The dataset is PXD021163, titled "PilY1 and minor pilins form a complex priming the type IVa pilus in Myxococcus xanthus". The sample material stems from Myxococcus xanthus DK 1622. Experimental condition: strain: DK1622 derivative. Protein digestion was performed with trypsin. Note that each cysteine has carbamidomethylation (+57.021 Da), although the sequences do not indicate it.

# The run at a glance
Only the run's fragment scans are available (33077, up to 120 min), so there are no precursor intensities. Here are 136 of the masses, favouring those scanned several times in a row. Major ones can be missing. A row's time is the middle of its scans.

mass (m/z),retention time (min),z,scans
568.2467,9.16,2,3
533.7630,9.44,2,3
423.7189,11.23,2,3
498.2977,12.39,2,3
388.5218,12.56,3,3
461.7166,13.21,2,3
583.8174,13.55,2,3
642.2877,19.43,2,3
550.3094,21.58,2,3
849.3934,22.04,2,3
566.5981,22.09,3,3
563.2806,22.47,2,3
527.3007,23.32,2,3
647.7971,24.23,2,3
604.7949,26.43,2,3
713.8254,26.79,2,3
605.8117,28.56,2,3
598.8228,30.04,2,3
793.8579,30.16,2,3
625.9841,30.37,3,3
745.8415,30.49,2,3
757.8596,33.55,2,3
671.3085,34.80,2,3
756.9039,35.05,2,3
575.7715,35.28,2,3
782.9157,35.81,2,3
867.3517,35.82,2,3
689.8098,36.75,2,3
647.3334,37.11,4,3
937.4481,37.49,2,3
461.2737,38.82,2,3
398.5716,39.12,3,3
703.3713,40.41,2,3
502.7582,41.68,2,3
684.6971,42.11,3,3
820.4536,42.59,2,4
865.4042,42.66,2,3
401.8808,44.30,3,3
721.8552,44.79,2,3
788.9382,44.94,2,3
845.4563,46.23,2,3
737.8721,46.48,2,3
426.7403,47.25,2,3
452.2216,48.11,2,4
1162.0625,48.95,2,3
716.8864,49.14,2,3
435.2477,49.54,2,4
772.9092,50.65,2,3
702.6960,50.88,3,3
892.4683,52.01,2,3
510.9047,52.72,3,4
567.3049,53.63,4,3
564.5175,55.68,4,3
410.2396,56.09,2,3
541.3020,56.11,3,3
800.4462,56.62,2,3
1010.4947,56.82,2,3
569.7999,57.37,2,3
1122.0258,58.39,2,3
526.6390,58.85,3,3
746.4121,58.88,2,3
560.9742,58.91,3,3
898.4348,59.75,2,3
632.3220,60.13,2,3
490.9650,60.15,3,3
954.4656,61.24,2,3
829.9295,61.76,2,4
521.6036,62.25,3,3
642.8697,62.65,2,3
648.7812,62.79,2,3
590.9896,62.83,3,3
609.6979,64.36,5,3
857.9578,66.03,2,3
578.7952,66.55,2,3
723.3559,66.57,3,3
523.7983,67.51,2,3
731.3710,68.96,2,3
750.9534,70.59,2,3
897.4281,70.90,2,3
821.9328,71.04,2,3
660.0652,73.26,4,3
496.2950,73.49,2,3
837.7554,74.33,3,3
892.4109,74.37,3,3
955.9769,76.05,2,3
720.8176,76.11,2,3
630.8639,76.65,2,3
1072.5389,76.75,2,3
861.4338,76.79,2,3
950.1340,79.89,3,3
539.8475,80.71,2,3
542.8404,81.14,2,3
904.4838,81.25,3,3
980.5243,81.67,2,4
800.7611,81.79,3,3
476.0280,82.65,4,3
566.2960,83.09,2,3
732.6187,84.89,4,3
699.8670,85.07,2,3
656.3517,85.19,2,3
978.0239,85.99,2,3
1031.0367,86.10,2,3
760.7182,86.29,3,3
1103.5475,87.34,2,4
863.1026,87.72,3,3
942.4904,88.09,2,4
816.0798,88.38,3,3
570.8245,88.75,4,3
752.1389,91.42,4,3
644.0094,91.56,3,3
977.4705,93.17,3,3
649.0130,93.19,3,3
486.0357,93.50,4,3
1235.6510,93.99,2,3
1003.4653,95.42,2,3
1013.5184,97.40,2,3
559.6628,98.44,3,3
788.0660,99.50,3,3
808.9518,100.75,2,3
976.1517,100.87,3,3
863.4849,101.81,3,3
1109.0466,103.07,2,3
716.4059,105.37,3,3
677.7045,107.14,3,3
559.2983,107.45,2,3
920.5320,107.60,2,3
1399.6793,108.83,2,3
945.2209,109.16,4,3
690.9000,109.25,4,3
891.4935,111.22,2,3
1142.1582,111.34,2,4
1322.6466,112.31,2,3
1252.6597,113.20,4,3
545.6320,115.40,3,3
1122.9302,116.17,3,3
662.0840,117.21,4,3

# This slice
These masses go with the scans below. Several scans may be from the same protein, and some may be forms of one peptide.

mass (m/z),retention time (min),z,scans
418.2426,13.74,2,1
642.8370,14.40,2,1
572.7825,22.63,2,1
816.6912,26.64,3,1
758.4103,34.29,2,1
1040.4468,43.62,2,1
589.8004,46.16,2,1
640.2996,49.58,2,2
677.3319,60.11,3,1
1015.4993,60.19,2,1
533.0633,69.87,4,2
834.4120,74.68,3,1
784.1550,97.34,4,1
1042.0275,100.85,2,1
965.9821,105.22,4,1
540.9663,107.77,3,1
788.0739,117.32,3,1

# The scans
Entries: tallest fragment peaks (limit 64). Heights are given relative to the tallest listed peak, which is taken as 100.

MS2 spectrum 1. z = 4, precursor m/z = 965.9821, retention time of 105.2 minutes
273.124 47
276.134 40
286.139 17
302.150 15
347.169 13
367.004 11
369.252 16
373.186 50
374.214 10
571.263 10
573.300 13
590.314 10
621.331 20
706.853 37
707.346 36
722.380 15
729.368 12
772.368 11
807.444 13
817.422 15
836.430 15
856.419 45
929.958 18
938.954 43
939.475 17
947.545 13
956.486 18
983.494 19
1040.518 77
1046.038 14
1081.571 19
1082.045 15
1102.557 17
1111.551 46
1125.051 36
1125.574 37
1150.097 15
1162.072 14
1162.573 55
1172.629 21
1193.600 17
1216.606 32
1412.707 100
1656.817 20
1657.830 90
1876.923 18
Top candidate: IAALLDEGHAHLGSAGESFPFQLSPGFAGFNTPTTFR
Confidence: probable
Source protein: Lipoprotein (MXAN_4747, Q1D364)
Matched peaks: 276.134: int(FQ); 302.150: int(PGF); 369.252: b4; 373.186: int(PFQ); 573.300: int(PFQLS); 621.331: y5; 706.853: y13++; 722.380: y6; 836.430: y7; 856.419: b18-H2O++; 929.958: b19-H2O++; 938.954: b19++; 983.494: y8; 1040.518: y9; 1111.551: y10; 1125.051: b22++; 1216.606: b24-NH3++; 1412.707: y13; 1876.923: b19

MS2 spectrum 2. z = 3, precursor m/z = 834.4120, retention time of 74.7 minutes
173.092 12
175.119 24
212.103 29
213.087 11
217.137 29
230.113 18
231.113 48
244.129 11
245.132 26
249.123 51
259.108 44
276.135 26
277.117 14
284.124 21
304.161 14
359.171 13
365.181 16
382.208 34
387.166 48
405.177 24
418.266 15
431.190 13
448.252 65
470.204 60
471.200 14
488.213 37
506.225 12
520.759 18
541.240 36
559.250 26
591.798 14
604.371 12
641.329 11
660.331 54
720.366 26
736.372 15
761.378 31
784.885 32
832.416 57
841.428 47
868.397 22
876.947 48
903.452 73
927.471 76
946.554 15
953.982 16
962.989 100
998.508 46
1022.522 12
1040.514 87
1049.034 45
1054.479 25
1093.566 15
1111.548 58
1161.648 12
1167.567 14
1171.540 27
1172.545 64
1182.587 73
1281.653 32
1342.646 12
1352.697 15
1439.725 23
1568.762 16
Top candidate: EFQTAATALESAVAAHAATPDATTR
Confidence: secure
Source protein: Imelysin-like domain-containing protein (MXAN_5025, Q1D2E3)
Matched peaks: 173.092: int(TA); 175.119: y1; 212.103: int(QT-H2O); 213.087: int(PD); 230.113: int(QT); 244.129: int(TAA); 249.123: a2; 259.108: b2-H2O; 276.135: int(FQ); 277.117: b2; 284.124: int(PDA); 387.166: b3-H2O; 405.177: b3; 448.252: y4; 488.213: b4-H2O; 506.225: b4; 520.759: y10++; 559.250: b5-H2O; 591.798: y12++; 641.329: y13++; 660.331: y6; 720.366: y15++; 761.378: y7; 784.885: y16++; 832.416: y8; 841.428: y17++; 876.947: y18++; 903.452: y9; 927.471: y19++; 953.982: y20-H2O++; 962.989: y20++; 998.508: y21++; 1040.514: y10; 1049.034: y22++; 1111.548: y11; 1182.587: y12; 1281.653: y13; 1352.697: y14; 1439.725: y15; 1568.762: y16

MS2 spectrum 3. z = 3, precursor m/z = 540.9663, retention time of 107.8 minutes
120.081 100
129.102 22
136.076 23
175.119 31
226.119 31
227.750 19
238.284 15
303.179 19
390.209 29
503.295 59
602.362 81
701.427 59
Top candidate: TMQALDFLVVINTR
Confidence: probable
Source protein: Lipoprotein (MXAN_4747, Q1D364)
Matched peaks: 120.081: imm(F); 175.119: y1; 390.209: y3; 503.295: y4; 602.362: y5; 701.427: y6

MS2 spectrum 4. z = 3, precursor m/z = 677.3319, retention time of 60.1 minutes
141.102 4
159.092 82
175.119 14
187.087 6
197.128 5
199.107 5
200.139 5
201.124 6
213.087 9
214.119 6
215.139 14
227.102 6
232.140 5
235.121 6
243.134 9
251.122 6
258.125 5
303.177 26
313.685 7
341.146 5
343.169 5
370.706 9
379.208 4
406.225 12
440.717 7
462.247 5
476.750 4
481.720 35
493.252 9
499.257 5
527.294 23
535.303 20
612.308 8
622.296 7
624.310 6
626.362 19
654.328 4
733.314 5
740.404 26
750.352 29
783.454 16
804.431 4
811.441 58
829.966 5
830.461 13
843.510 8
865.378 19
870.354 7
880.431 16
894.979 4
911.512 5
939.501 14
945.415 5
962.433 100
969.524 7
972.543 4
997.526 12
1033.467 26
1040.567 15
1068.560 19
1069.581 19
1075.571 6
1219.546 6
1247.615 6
Top candidate: RADALVNAWAPDQENFGR
Confidence: secure
Source protein: Imelysin-like domain-containing protein (MXAN_5025, Q1D2E3)
Matched peaks: 159.092: imm(W); 175.119: y1; 213.087: int(PD); 214.119: int(VN); 232.140: y2; 258.125: int(AW); 313.685: b6++; 341.146: int(PDQ); 343.169: b3; 370.706: b7++; 379.208: y3; 406.225: b8++; 481.720: y8++; 493.252: y4; 527.294: b5; 622.296: y5; 626.362: b6; 740.404: b7; 750.352: y6; 811.441: b8; 865.378: y7; 945.415: y8-NH3; 962.433: y8; 969.524: a9; 997.526: b9; 1033.467: y9; 1040.567: a10; 1068.560: b10; 1219.546: y10

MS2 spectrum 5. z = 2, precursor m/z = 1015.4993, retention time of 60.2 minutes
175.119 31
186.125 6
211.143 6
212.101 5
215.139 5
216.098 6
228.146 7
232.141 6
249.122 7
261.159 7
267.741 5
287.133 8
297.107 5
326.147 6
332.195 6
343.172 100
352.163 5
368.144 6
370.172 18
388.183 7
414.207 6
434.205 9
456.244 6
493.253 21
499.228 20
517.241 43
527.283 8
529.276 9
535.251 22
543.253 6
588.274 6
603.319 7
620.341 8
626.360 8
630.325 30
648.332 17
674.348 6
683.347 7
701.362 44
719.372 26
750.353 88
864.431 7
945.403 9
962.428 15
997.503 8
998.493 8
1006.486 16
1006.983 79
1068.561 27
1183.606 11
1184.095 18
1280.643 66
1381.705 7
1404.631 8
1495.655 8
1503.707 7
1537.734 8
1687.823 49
Same neutral mass as scan 4, at another charge and at about the same time. Shared peaks include scan 4's b5, b6, b10, y1, y2, y4, y6 and y8.
Top candidate: RADALVNAWAPDQENFGR
Confidence: secure
Source protein: Imelysin-like domain-containing protein (MXAN_5025, Q1D2E3)
Matched peaks: 175.119: y1; 228.146: b2; 232.141: y2; 326.147: b3-NH3; 343.172: b3; 414.207: b4; 493.253: y4; 517.241: y9++; 527.283: b5; 626.360: b6; 750.353: y6; 945.403: y8-NH3; 962.428: y8; 997.503: b9; 1006.486: parent-H2O++; 1006.983: parent-NH3++; 1068.561: b10; 1280.643: b12; 1404.631: y12; 1503.707: y13; 1537.734: b14; 1687.823: y15

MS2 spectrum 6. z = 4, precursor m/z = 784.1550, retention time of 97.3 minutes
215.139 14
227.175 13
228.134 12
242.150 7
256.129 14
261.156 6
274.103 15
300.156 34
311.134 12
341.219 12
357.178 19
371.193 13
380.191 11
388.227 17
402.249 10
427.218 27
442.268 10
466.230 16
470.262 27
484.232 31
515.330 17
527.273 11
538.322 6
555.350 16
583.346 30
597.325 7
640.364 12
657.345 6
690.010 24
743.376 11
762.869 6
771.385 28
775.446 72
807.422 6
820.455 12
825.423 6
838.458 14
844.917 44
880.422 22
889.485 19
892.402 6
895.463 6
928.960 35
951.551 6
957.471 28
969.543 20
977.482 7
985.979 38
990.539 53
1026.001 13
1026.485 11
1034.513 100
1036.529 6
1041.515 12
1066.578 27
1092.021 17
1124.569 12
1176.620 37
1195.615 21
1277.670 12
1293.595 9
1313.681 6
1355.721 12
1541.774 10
Top candidate: AVGELLGPTLDPGGPAFGGNHWTNPYLNIR
Confidence: secure
Source protein: Lipoprotein (MXAN_4747, Q1D364)
Matched peaks: 215.139: int(TL); 227.175: int(LL); 228.134: b3; 256.129: int(GPT); 300.156: int(GEL); 341.219: int(LNI); 357.178: b4; 380.191: int(PGGPA); 388.227: y6++; 402.249: y3; 427.218: int(PTLD); 442.268: a5; 470.262: b5; 515.330: y4; 555.350: a6; 583.346: b6; 640.364: b7; 657.345: y10++; 690.010: y19+++; 762.869: y13-NH3++; 771.385: y13++; 775.446: y6; 820.455: b9-H2O; 838.458: b9; 844.917: y14++; 880.422: y15++; 889.485: y7; 928.960: y16++; 951.551: b10; 957.471: y17++; 977.482: y18-NH3++; 985.979: y18++; 990.539: y8; 1026.001: y19-NH3++; 1034.513: y19++; 1066.578: b11; 1092.021: y20++; 1176.620: y9; 1277.670: b14; 1313.681: y10; 1541.774: y13

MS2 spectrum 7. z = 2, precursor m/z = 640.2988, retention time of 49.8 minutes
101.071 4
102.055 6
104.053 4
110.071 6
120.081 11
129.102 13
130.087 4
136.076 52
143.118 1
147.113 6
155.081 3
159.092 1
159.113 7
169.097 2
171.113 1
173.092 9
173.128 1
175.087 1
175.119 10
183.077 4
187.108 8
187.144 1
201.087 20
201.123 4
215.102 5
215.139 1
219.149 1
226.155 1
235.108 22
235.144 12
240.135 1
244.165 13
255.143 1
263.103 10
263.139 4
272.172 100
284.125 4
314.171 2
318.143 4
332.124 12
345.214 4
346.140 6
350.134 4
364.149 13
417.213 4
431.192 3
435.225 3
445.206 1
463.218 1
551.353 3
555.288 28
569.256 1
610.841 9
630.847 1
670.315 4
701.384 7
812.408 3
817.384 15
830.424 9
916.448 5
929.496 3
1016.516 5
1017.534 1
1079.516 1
Top candidate: EAYVFDPADPR
Confidence: secure
Source protein: Lipoprotein (MXAN_4747, Q1D364)
Matched peaks: 102.055: a1; 120.081: imm(F); 136.076: imm(Y); 169.097: int(PA); 173.092: a2; 175.119: y1; 183.077: b2-H2O; 201.087: b2; 235.108: int(AY); 235.144: int(YV-CO); 255.143: y2-NH3; 263.103: int(FD); 263.139: int(YV); 272.172: y2; 284.125: int(DPA); 346.140: b3-H2O; 364.149: b3; 431.192: int(FDPA); 435.225: a4; 445.206: b4-H2O; 463.218: b4; 555.288: y5; 670.315: y6; 817.384: y7; 916.448: y8; 1079.516: y9

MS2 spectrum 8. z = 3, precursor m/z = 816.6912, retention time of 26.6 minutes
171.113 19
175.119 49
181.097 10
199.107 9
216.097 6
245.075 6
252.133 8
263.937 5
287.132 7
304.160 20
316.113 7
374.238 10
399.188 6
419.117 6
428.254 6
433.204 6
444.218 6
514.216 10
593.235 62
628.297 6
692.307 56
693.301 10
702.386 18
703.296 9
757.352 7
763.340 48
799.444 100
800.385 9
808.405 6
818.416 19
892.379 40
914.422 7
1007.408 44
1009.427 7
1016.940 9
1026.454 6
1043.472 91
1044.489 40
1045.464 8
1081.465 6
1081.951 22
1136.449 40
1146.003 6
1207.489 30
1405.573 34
Top candidate: ASQEENRVEPTAEDEAVCEER
Confidence: secure
Source protein: Lipoprotein (MXAN_1050, Q1DDG2)
Matched peaks: 171.113: int(AV); 175.119: y1; 181.097: int(PT-H2O); 199.107: int(PT); 216.097: int(SQ); 245.075: int(ED); 287.132: b3; 304.160: y2; 316.113: int(AED); 399.188: int(EPTA); 433.204: y3; 514.216: int(PTAED); 593.235: y4; 692.307: y5; 703.296: y12++; 763.340: y6; 892.379: y7; 914.422: b8; 1007.408: y8; 1016.940: y17++; 1026.454: b9-NH3; 1043.472: b9; 1081.465: y18++; 1136.449: y9; 1207.489: y10; 1405.573: y12

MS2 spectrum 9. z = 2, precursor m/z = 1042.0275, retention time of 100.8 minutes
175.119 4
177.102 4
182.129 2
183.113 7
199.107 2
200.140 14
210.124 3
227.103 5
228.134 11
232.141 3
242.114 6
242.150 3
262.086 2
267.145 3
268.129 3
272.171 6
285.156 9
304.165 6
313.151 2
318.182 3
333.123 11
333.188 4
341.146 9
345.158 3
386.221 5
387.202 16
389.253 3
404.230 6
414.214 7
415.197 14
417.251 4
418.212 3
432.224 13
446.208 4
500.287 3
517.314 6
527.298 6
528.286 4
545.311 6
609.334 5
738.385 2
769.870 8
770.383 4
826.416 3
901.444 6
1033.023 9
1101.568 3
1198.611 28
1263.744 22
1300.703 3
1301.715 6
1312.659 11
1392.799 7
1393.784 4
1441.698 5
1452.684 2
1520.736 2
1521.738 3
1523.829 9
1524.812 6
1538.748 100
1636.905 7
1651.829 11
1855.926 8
Top candidate: QVGFLPENPSLYEYLTGR
Confidence: secure
Source protein: PilH (pilH, O30385)
Matched peaks: 175.119: y1; 199.107: int(PE-CO); 200.140: a2; 210.124: b2-H2O; 227.103: int(PE); 228.134: b2; 232.141: y2; 267.145: b3-H2O; 268.129: b3-NH3; 285.156: b3; 304.165: int(VGF); 318.182: int(GFL); 333.188: y3; 341.146: int(PEN); 404.230: a4; 414.214: b4-H2O; 415.197: b4-NH3; 417.251: int(VGFL); 432.224: b4; 517.314: a5; 527.298: b5-H2O; 528.286: b5-NH3; 545.311: b5; 609.334: y5; 738.385: y6; 769.870: y13++; 826.416: y14++; 901.444: y7; 1033.023: parent-H2O++; 1101.568: y9; 1198.611: y10; 1312.659: y11; 1441.698: y12; 1520.736: y13-H2O; 1521.738: y13-NH3; 1538.748: y13; 1651.829: y14; 1855.926: y16

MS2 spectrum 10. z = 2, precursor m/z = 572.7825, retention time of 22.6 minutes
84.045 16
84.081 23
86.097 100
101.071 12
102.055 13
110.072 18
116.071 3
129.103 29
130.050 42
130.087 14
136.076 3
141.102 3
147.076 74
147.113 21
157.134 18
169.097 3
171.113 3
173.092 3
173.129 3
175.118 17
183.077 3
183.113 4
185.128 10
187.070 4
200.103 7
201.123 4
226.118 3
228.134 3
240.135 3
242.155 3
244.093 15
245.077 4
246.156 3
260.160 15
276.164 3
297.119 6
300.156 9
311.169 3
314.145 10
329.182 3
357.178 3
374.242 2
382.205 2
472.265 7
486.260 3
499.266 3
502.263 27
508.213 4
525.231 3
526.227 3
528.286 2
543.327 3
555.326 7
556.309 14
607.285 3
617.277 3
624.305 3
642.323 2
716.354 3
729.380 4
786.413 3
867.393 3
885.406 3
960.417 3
Top candidate: QAGGQTVGGEIQ
Confidence: probable
Source protein: PilH (pilH, O30385)
Matched peaks: 84.045: imm(E-H2O); 86.097: imm(L/I); 101.071: a1; 102.055: imm(E); 130.050: y1-NH3; 147.076: y1; 173.129: int(TV-CO); 183.077: b2-NH3; 183.113: int(TV-H2O); 187.070: int(GE); 200.103: b2; 201.123: int(TV); 244.093: int(GGE); 260.160: y2; 297.119: b4-NH3; 300.156: int(GEI); 311.169: int(QTV-H2O); 314.145: b4; 329.182: int(QTV); 357.178: int(GGEI); 526.227: b6-NH3; 624.305: b7-H2O; 642.323: b7; 867.393: b10-H2O; 885.406: b10

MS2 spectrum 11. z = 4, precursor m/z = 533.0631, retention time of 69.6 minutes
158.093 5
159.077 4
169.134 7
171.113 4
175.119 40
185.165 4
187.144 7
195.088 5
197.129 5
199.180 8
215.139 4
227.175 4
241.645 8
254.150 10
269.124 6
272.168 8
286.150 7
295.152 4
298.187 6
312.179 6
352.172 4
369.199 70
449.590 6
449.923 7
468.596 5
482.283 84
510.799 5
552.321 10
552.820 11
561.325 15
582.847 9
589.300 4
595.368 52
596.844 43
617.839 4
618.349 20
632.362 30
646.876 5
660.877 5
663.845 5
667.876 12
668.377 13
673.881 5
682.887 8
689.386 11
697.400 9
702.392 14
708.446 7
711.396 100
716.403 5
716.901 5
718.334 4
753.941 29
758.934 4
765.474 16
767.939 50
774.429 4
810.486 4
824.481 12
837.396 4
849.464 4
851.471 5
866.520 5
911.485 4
Top candidate: ERPTRPAVLTAATGLLLGHR
Confidence: secure
Source protein: Lipoprotein (MXAN_4747, Q1D364)
Matched peaks: 158.093: y1-NH3; 159.077: int(TG); 171.113: int(AV); 175.119: y1; 187.144: int(LT-CO); 195.088: int(GH); 197.129: int(LT-H2O); 199.180: int(LL-CO); 215.139: int(LT); 227.175: int(LL); 241.645: y4++; 269.124: b2-NH3; 286.150: b2; 295.152: y2-NH3; 298.187: y5++; 312.179: y2; 352.172: y3-NH3; 369.199: y3; 482.283: y4; 510.799: b9++; 552.321: b10-H2O++; 552.820: b10-H2O++ isotope; 561.325: b10++; 595.368: y5; 596.844: b11++; 632.362: b12++; 673.881: b13-H2O++; 682.887: b13++; 702.392: b14-H2O++; 708.446: y6; 711.396: b14++; 758.934: b15-H2O++; 765.474: y7; 767.939: b15++; 824.481: b16++; 866.520: y8

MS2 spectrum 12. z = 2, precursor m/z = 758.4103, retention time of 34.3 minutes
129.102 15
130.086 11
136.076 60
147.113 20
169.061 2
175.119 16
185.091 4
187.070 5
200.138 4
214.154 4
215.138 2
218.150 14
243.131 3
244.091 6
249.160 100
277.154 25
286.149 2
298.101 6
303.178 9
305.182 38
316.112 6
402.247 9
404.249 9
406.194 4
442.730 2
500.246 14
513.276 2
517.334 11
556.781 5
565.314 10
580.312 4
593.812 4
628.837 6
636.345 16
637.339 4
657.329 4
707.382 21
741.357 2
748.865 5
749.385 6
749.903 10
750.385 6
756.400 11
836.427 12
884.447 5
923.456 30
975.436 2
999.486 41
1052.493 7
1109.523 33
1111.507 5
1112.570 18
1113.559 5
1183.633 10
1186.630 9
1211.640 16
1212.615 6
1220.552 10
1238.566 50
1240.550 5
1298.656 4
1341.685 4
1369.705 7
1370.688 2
Top candidate: RVQEGSVQDLVSAK
Confidence: secure
Source protein: PilH (pilH, O30385)
Matched peaks: 129.102: y1-H2O; 130.086: y1-NH3; 147.113: y1; 200.138: y2-H2O; 218.150: y2; 305.182: y3; 404.249: y4; 442.730: b8++; 500.246: b9++; 513.276: b4; 517.334: y5; 556.781: b10++; 657.329: b6; 749.903: parent-NH3++; 756.400: b7; 884.447: b8; 999.486: b9; 1112.570: b10; 1211.640: b11; 1298.656: b12; 1341.685: y13-H2O; 1369.705: b13
Likely interfering peptide: YIEGESEAAYVQR [z=2] - 175.119: y1; 277.154: b2; 303.178: y2; 402.247: y3; 406.194: b3; 636.345: y5; 707.382: y6; 836.427: y7; 923.456: y8; 1052.493: y9; 1109.523: y10; 1238.566: y11

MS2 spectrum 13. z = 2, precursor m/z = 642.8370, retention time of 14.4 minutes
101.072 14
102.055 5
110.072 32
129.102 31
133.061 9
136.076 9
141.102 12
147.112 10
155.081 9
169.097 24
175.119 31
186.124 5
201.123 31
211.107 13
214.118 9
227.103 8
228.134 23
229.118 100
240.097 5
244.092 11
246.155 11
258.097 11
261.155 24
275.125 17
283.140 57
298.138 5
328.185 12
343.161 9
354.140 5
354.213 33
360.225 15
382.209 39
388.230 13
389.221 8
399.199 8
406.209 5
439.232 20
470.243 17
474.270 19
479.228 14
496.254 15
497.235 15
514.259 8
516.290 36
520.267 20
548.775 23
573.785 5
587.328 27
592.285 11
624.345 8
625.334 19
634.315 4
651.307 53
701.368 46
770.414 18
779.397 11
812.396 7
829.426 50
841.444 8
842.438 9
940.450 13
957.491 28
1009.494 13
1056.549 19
Top candidate: VEVQQNAGAAAAR
Confidence: secure
Source protein: Glycosyl transferase, group 2 family protein (MXAN_7448, Q1CVM0)
Matched peaks: 101.072: imm(Q); 102.055: imm(E); 175.119: y1; 201.123: a2; 211.107: b2-H2O; 214.118: int(AAA); 229.118: b2; 246.155: y2; 328.185: b3; 388.230: y4; 516.290: y6; 520.267: y11-NH3++; 587.328: y7; 634.315: parent-NH3++; 701.368: y8; 812.396: y9-NH3; 829.426: y9; 940.450: y10-NH3; 957.491: y10; 1056.549: y11

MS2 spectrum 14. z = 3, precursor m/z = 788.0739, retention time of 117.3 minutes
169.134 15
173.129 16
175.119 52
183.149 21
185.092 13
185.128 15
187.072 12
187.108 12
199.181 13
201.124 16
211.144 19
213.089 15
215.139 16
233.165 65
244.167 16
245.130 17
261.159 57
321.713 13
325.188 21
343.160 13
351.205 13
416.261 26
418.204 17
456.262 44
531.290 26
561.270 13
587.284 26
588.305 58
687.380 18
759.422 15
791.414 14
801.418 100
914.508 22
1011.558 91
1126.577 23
Top candidate: FILFDEPFAGVDPINVGDLQR
Confidence: secure
Source protein: Lipopolysaccharide export system ATP-binding protein LptB (MXAN_1060, Q1DDF2)
Matched peaks: 175.119: y1; 183.149: int(PI-CO); 185.092: int(DP-CO); 211.144: int(PI); 213.089: int(DP); 233.165: a2; 245.130: int(PF); 261.159: b2; 325.188: int(PIN); 343.160: int(AGVD); 416.261: y3; 531.290: y4; 587.284: int(PFAGVD); 588.305: y5; 687.380: y6; 801.418: y7; 914.508: y8; 1011.558: y9; 1126.577: y10

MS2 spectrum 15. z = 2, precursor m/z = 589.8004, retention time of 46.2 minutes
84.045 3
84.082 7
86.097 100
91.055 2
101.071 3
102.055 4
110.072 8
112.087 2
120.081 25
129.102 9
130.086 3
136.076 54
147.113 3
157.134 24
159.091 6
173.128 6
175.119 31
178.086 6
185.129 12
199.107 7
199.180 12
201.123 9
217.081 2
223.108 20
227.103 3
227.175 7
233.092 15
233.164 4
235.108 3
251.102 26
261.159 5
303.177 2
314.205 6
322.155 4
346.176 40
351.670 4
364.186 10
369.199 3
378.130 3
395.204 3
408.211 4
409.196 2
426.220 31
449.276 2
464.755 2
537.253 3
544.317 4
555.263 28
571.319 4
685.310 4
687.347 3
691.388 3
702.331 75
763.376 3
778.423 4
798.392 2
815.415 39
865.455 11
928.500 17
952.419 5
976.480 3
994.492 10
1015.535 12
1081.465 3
Top candidate: YSLLFEGGHR
Confidence: secure
Source protein: Lipoprotein (MXAN_4747, Q1D364)
Matched peaks: 84.045: imm(E-H2O); 86.097: imm(L/I); 102.055: imm(E); 110.072: imm(H); 112.087: imm(R-NH3); 120.081: imm(F); 136.076: imm(Y); 173.128: int(SL-CO); 175.119: y1; 199.180: int(LL-CO); 201.123: int(SL); 223.108: a2; 227.175: int(LL); 233.092: b2-H2O; 233.164: int(LF-CO); 251.102: b2; 261.159: int(LF); 314.205: int(SLL); 346.176: b3-H2O; 351.670: y6++; 364.186: b3; 369.199: y3; 408.211: y7++; 409.196: y4-NH3; 426.220: y4; 464.755: y8++; 537.253: y5-H2O; 555.263: y5; 685.310: y6-NH3; 702.331: y6; 798.392: y7-NH3; 815.415: y7; 928.500: y8; 1015.535: y9
Likely interfering peptide: ALESSFNAAIR [z=2] - 185.129: b2; 544.317: y5; 691.388: y6; 778.423: y7; 865.455: y8; 994.492: y9

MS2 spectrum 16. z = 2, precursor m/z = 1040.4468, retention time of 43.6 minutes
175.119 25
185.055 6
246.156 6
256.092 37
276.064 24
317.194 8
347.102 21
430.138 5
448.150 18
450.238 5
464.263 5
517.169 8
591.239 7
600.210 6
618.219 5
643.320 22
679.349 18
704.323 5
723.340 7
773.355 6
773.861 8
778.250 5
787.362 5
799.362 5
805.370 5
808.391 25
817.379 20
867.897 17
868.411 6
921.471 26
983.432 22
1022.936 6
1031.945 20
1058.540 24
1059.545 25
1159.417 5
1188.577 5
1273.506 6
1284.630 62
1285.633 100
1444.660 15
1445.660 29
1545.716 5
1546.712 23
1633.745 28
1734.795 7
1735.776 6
Top candidate: DCATSTCPEHLESQFAAR
Confidence: secure
Source protein: Imelysin-like domain-containing protein (MXAN_5025, Q1D2E3)
Matched peaks: 175.119: y1; 246.156: y2; 276.064: b2; 317.194: y3; 347.102: b3; 430.138: b4-H2O; 448.150: b4; 464.263: y4; 517.169: b5-H2O; 618.219: b6-H2O; 679.349: y6; 773.355: y13++; 773.861: y13++ isotope; 778.250: b7-H2O; 808.391: y7; 921.471: y8; 1031.945: parent-NH3++; 1058.540: y9; 1059.545: y9 isotope; 1159.417: b10; 1284.630: y11; 1444.660: y12; 1545.716: y13

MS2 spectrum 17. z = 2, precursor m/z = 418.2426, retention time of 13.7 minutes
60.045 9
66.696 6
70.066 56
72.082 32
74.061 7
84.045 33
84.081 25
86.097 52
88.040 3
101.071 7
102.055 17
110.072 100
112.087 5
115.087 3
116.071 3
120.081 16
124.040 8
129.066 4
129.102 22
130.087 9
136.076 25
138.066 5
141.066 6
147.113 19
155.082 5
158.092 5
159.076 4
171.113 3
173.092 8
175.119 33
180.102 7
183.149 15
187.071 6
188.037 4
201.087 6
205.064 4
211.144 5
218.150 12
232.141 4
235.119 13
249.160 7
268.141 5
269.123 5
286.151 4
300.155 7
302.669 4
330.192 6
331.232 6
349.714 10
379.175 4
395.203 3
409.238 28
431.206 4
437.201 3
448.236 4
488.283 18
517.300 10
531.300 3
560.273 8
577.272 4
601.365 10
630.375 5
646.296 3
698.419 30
Top candidate: HPIAIER
Confidence: secure
Source protein: JmjC domain protein (MXAN_4411, Q1D441)
Matched peaks: 70.066: imm(P); 84.045: imm(E-H2O); 86.097: imm(L/I); 102.055: imm(E); 110.072: imm(H); 112.087: imm(R-NH3); 158.092: y1-NH3; 175.119: y1; 183.149: int(PI-CO); 211.144: int(PI); 235.119: b2; 286.151: y2-H2O; 330.192: b3-H2O; 349.714: y6++; 409.238: parent-H2O++; 488.283: y4; 601.365: y5; 698.419: y6

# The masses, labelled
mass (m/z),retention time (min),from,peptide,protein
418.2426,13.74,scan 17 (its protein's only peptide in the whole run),HPIAIER,JmjC domain protein (Q1D441) (rests on one peptide)
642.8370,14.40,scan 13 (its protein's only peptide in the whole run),VEVQQNAGAAAAR,"Glycosyl transferase, group 2 family protein (Q1CVM0) (rests on one peptide)"
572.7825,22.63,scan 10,QAGGQTVGGEIQ,pilH
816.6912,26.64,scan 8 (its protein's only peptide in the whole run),ASQEENRVEPTAEDEAVCEER,Lipoprotein (Q1DDG2) (rests on one peptide)
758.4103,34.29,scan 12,RVQEGSVQDLVSAK,pilH
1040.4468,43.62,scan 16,DCATSTCPEHLESQFAAR,Imelysin-like domain-containing protein (Q1D2E3)
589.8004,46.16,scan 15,YSLLFEGGHR,Lipoprotein (Q1D364)
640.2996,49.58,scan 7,EAYVFDPADPR,Lipoprotein (Q1D364)
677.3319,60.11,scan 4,RADALVNAWAPDQENFGR,Imelysin-like domain-containing protein (Q1D2E3)
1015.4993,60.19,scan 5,RADALVNAWAPDQENFGR,Imelysin-like domain-containing protein (Q1D2E3)
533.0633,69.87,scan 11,ERPTRPAVLTAATGLLLGHR,Lipoprotein (Q1D364)
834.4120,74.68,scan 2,EFQTAATALESAVAAHAATPDATTR,Imelysin-like domain-containing protein (Q1D2E3)
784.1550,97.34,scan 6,AVGELLGPTLDPGGPAFGGNHWTNPYLNIR,Lipoprotein (Q1D364)
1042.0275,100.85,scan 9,QVGFLPENPSLYEYLTGR,pilH
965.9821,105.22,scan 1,IAALLDEGHAHLGSAGESFPFQLSPGFAGFNTPTTFR,Lipoprotein (Q1D364)
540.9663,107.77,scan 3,TMQALDFLVVINTR,Lipoprotein (Q1D364)
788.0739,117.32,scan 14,FILFDEPFAGVDPINVGDLQR,Lipopolysaccharide export system ATP-binding protein LptB (Q1DDF2)

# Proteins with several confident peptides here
- Scans 1, 3, 6, 7, 11 and 15: 6 peptides of Lipoprotein (MXAN_4747, Q1D364). These scans cover residues 40-59, 78-118, 147-160, 189-225 and 400-409 of its 447 residues.
- Scans 2, 4, 5 and 16: 3 peptides of Imelysin-like domain-containing protein (MXAN_5025, Q1D2E3). These scans cover residues 96-120, 249-266 and 312-329 of its 438 residues.
- Scans 9, 10 and 12: 3 peptides of PilH (pilH, O30385). These scans cover residues 91-108, 226-239 and 315-326 of its 326 residues.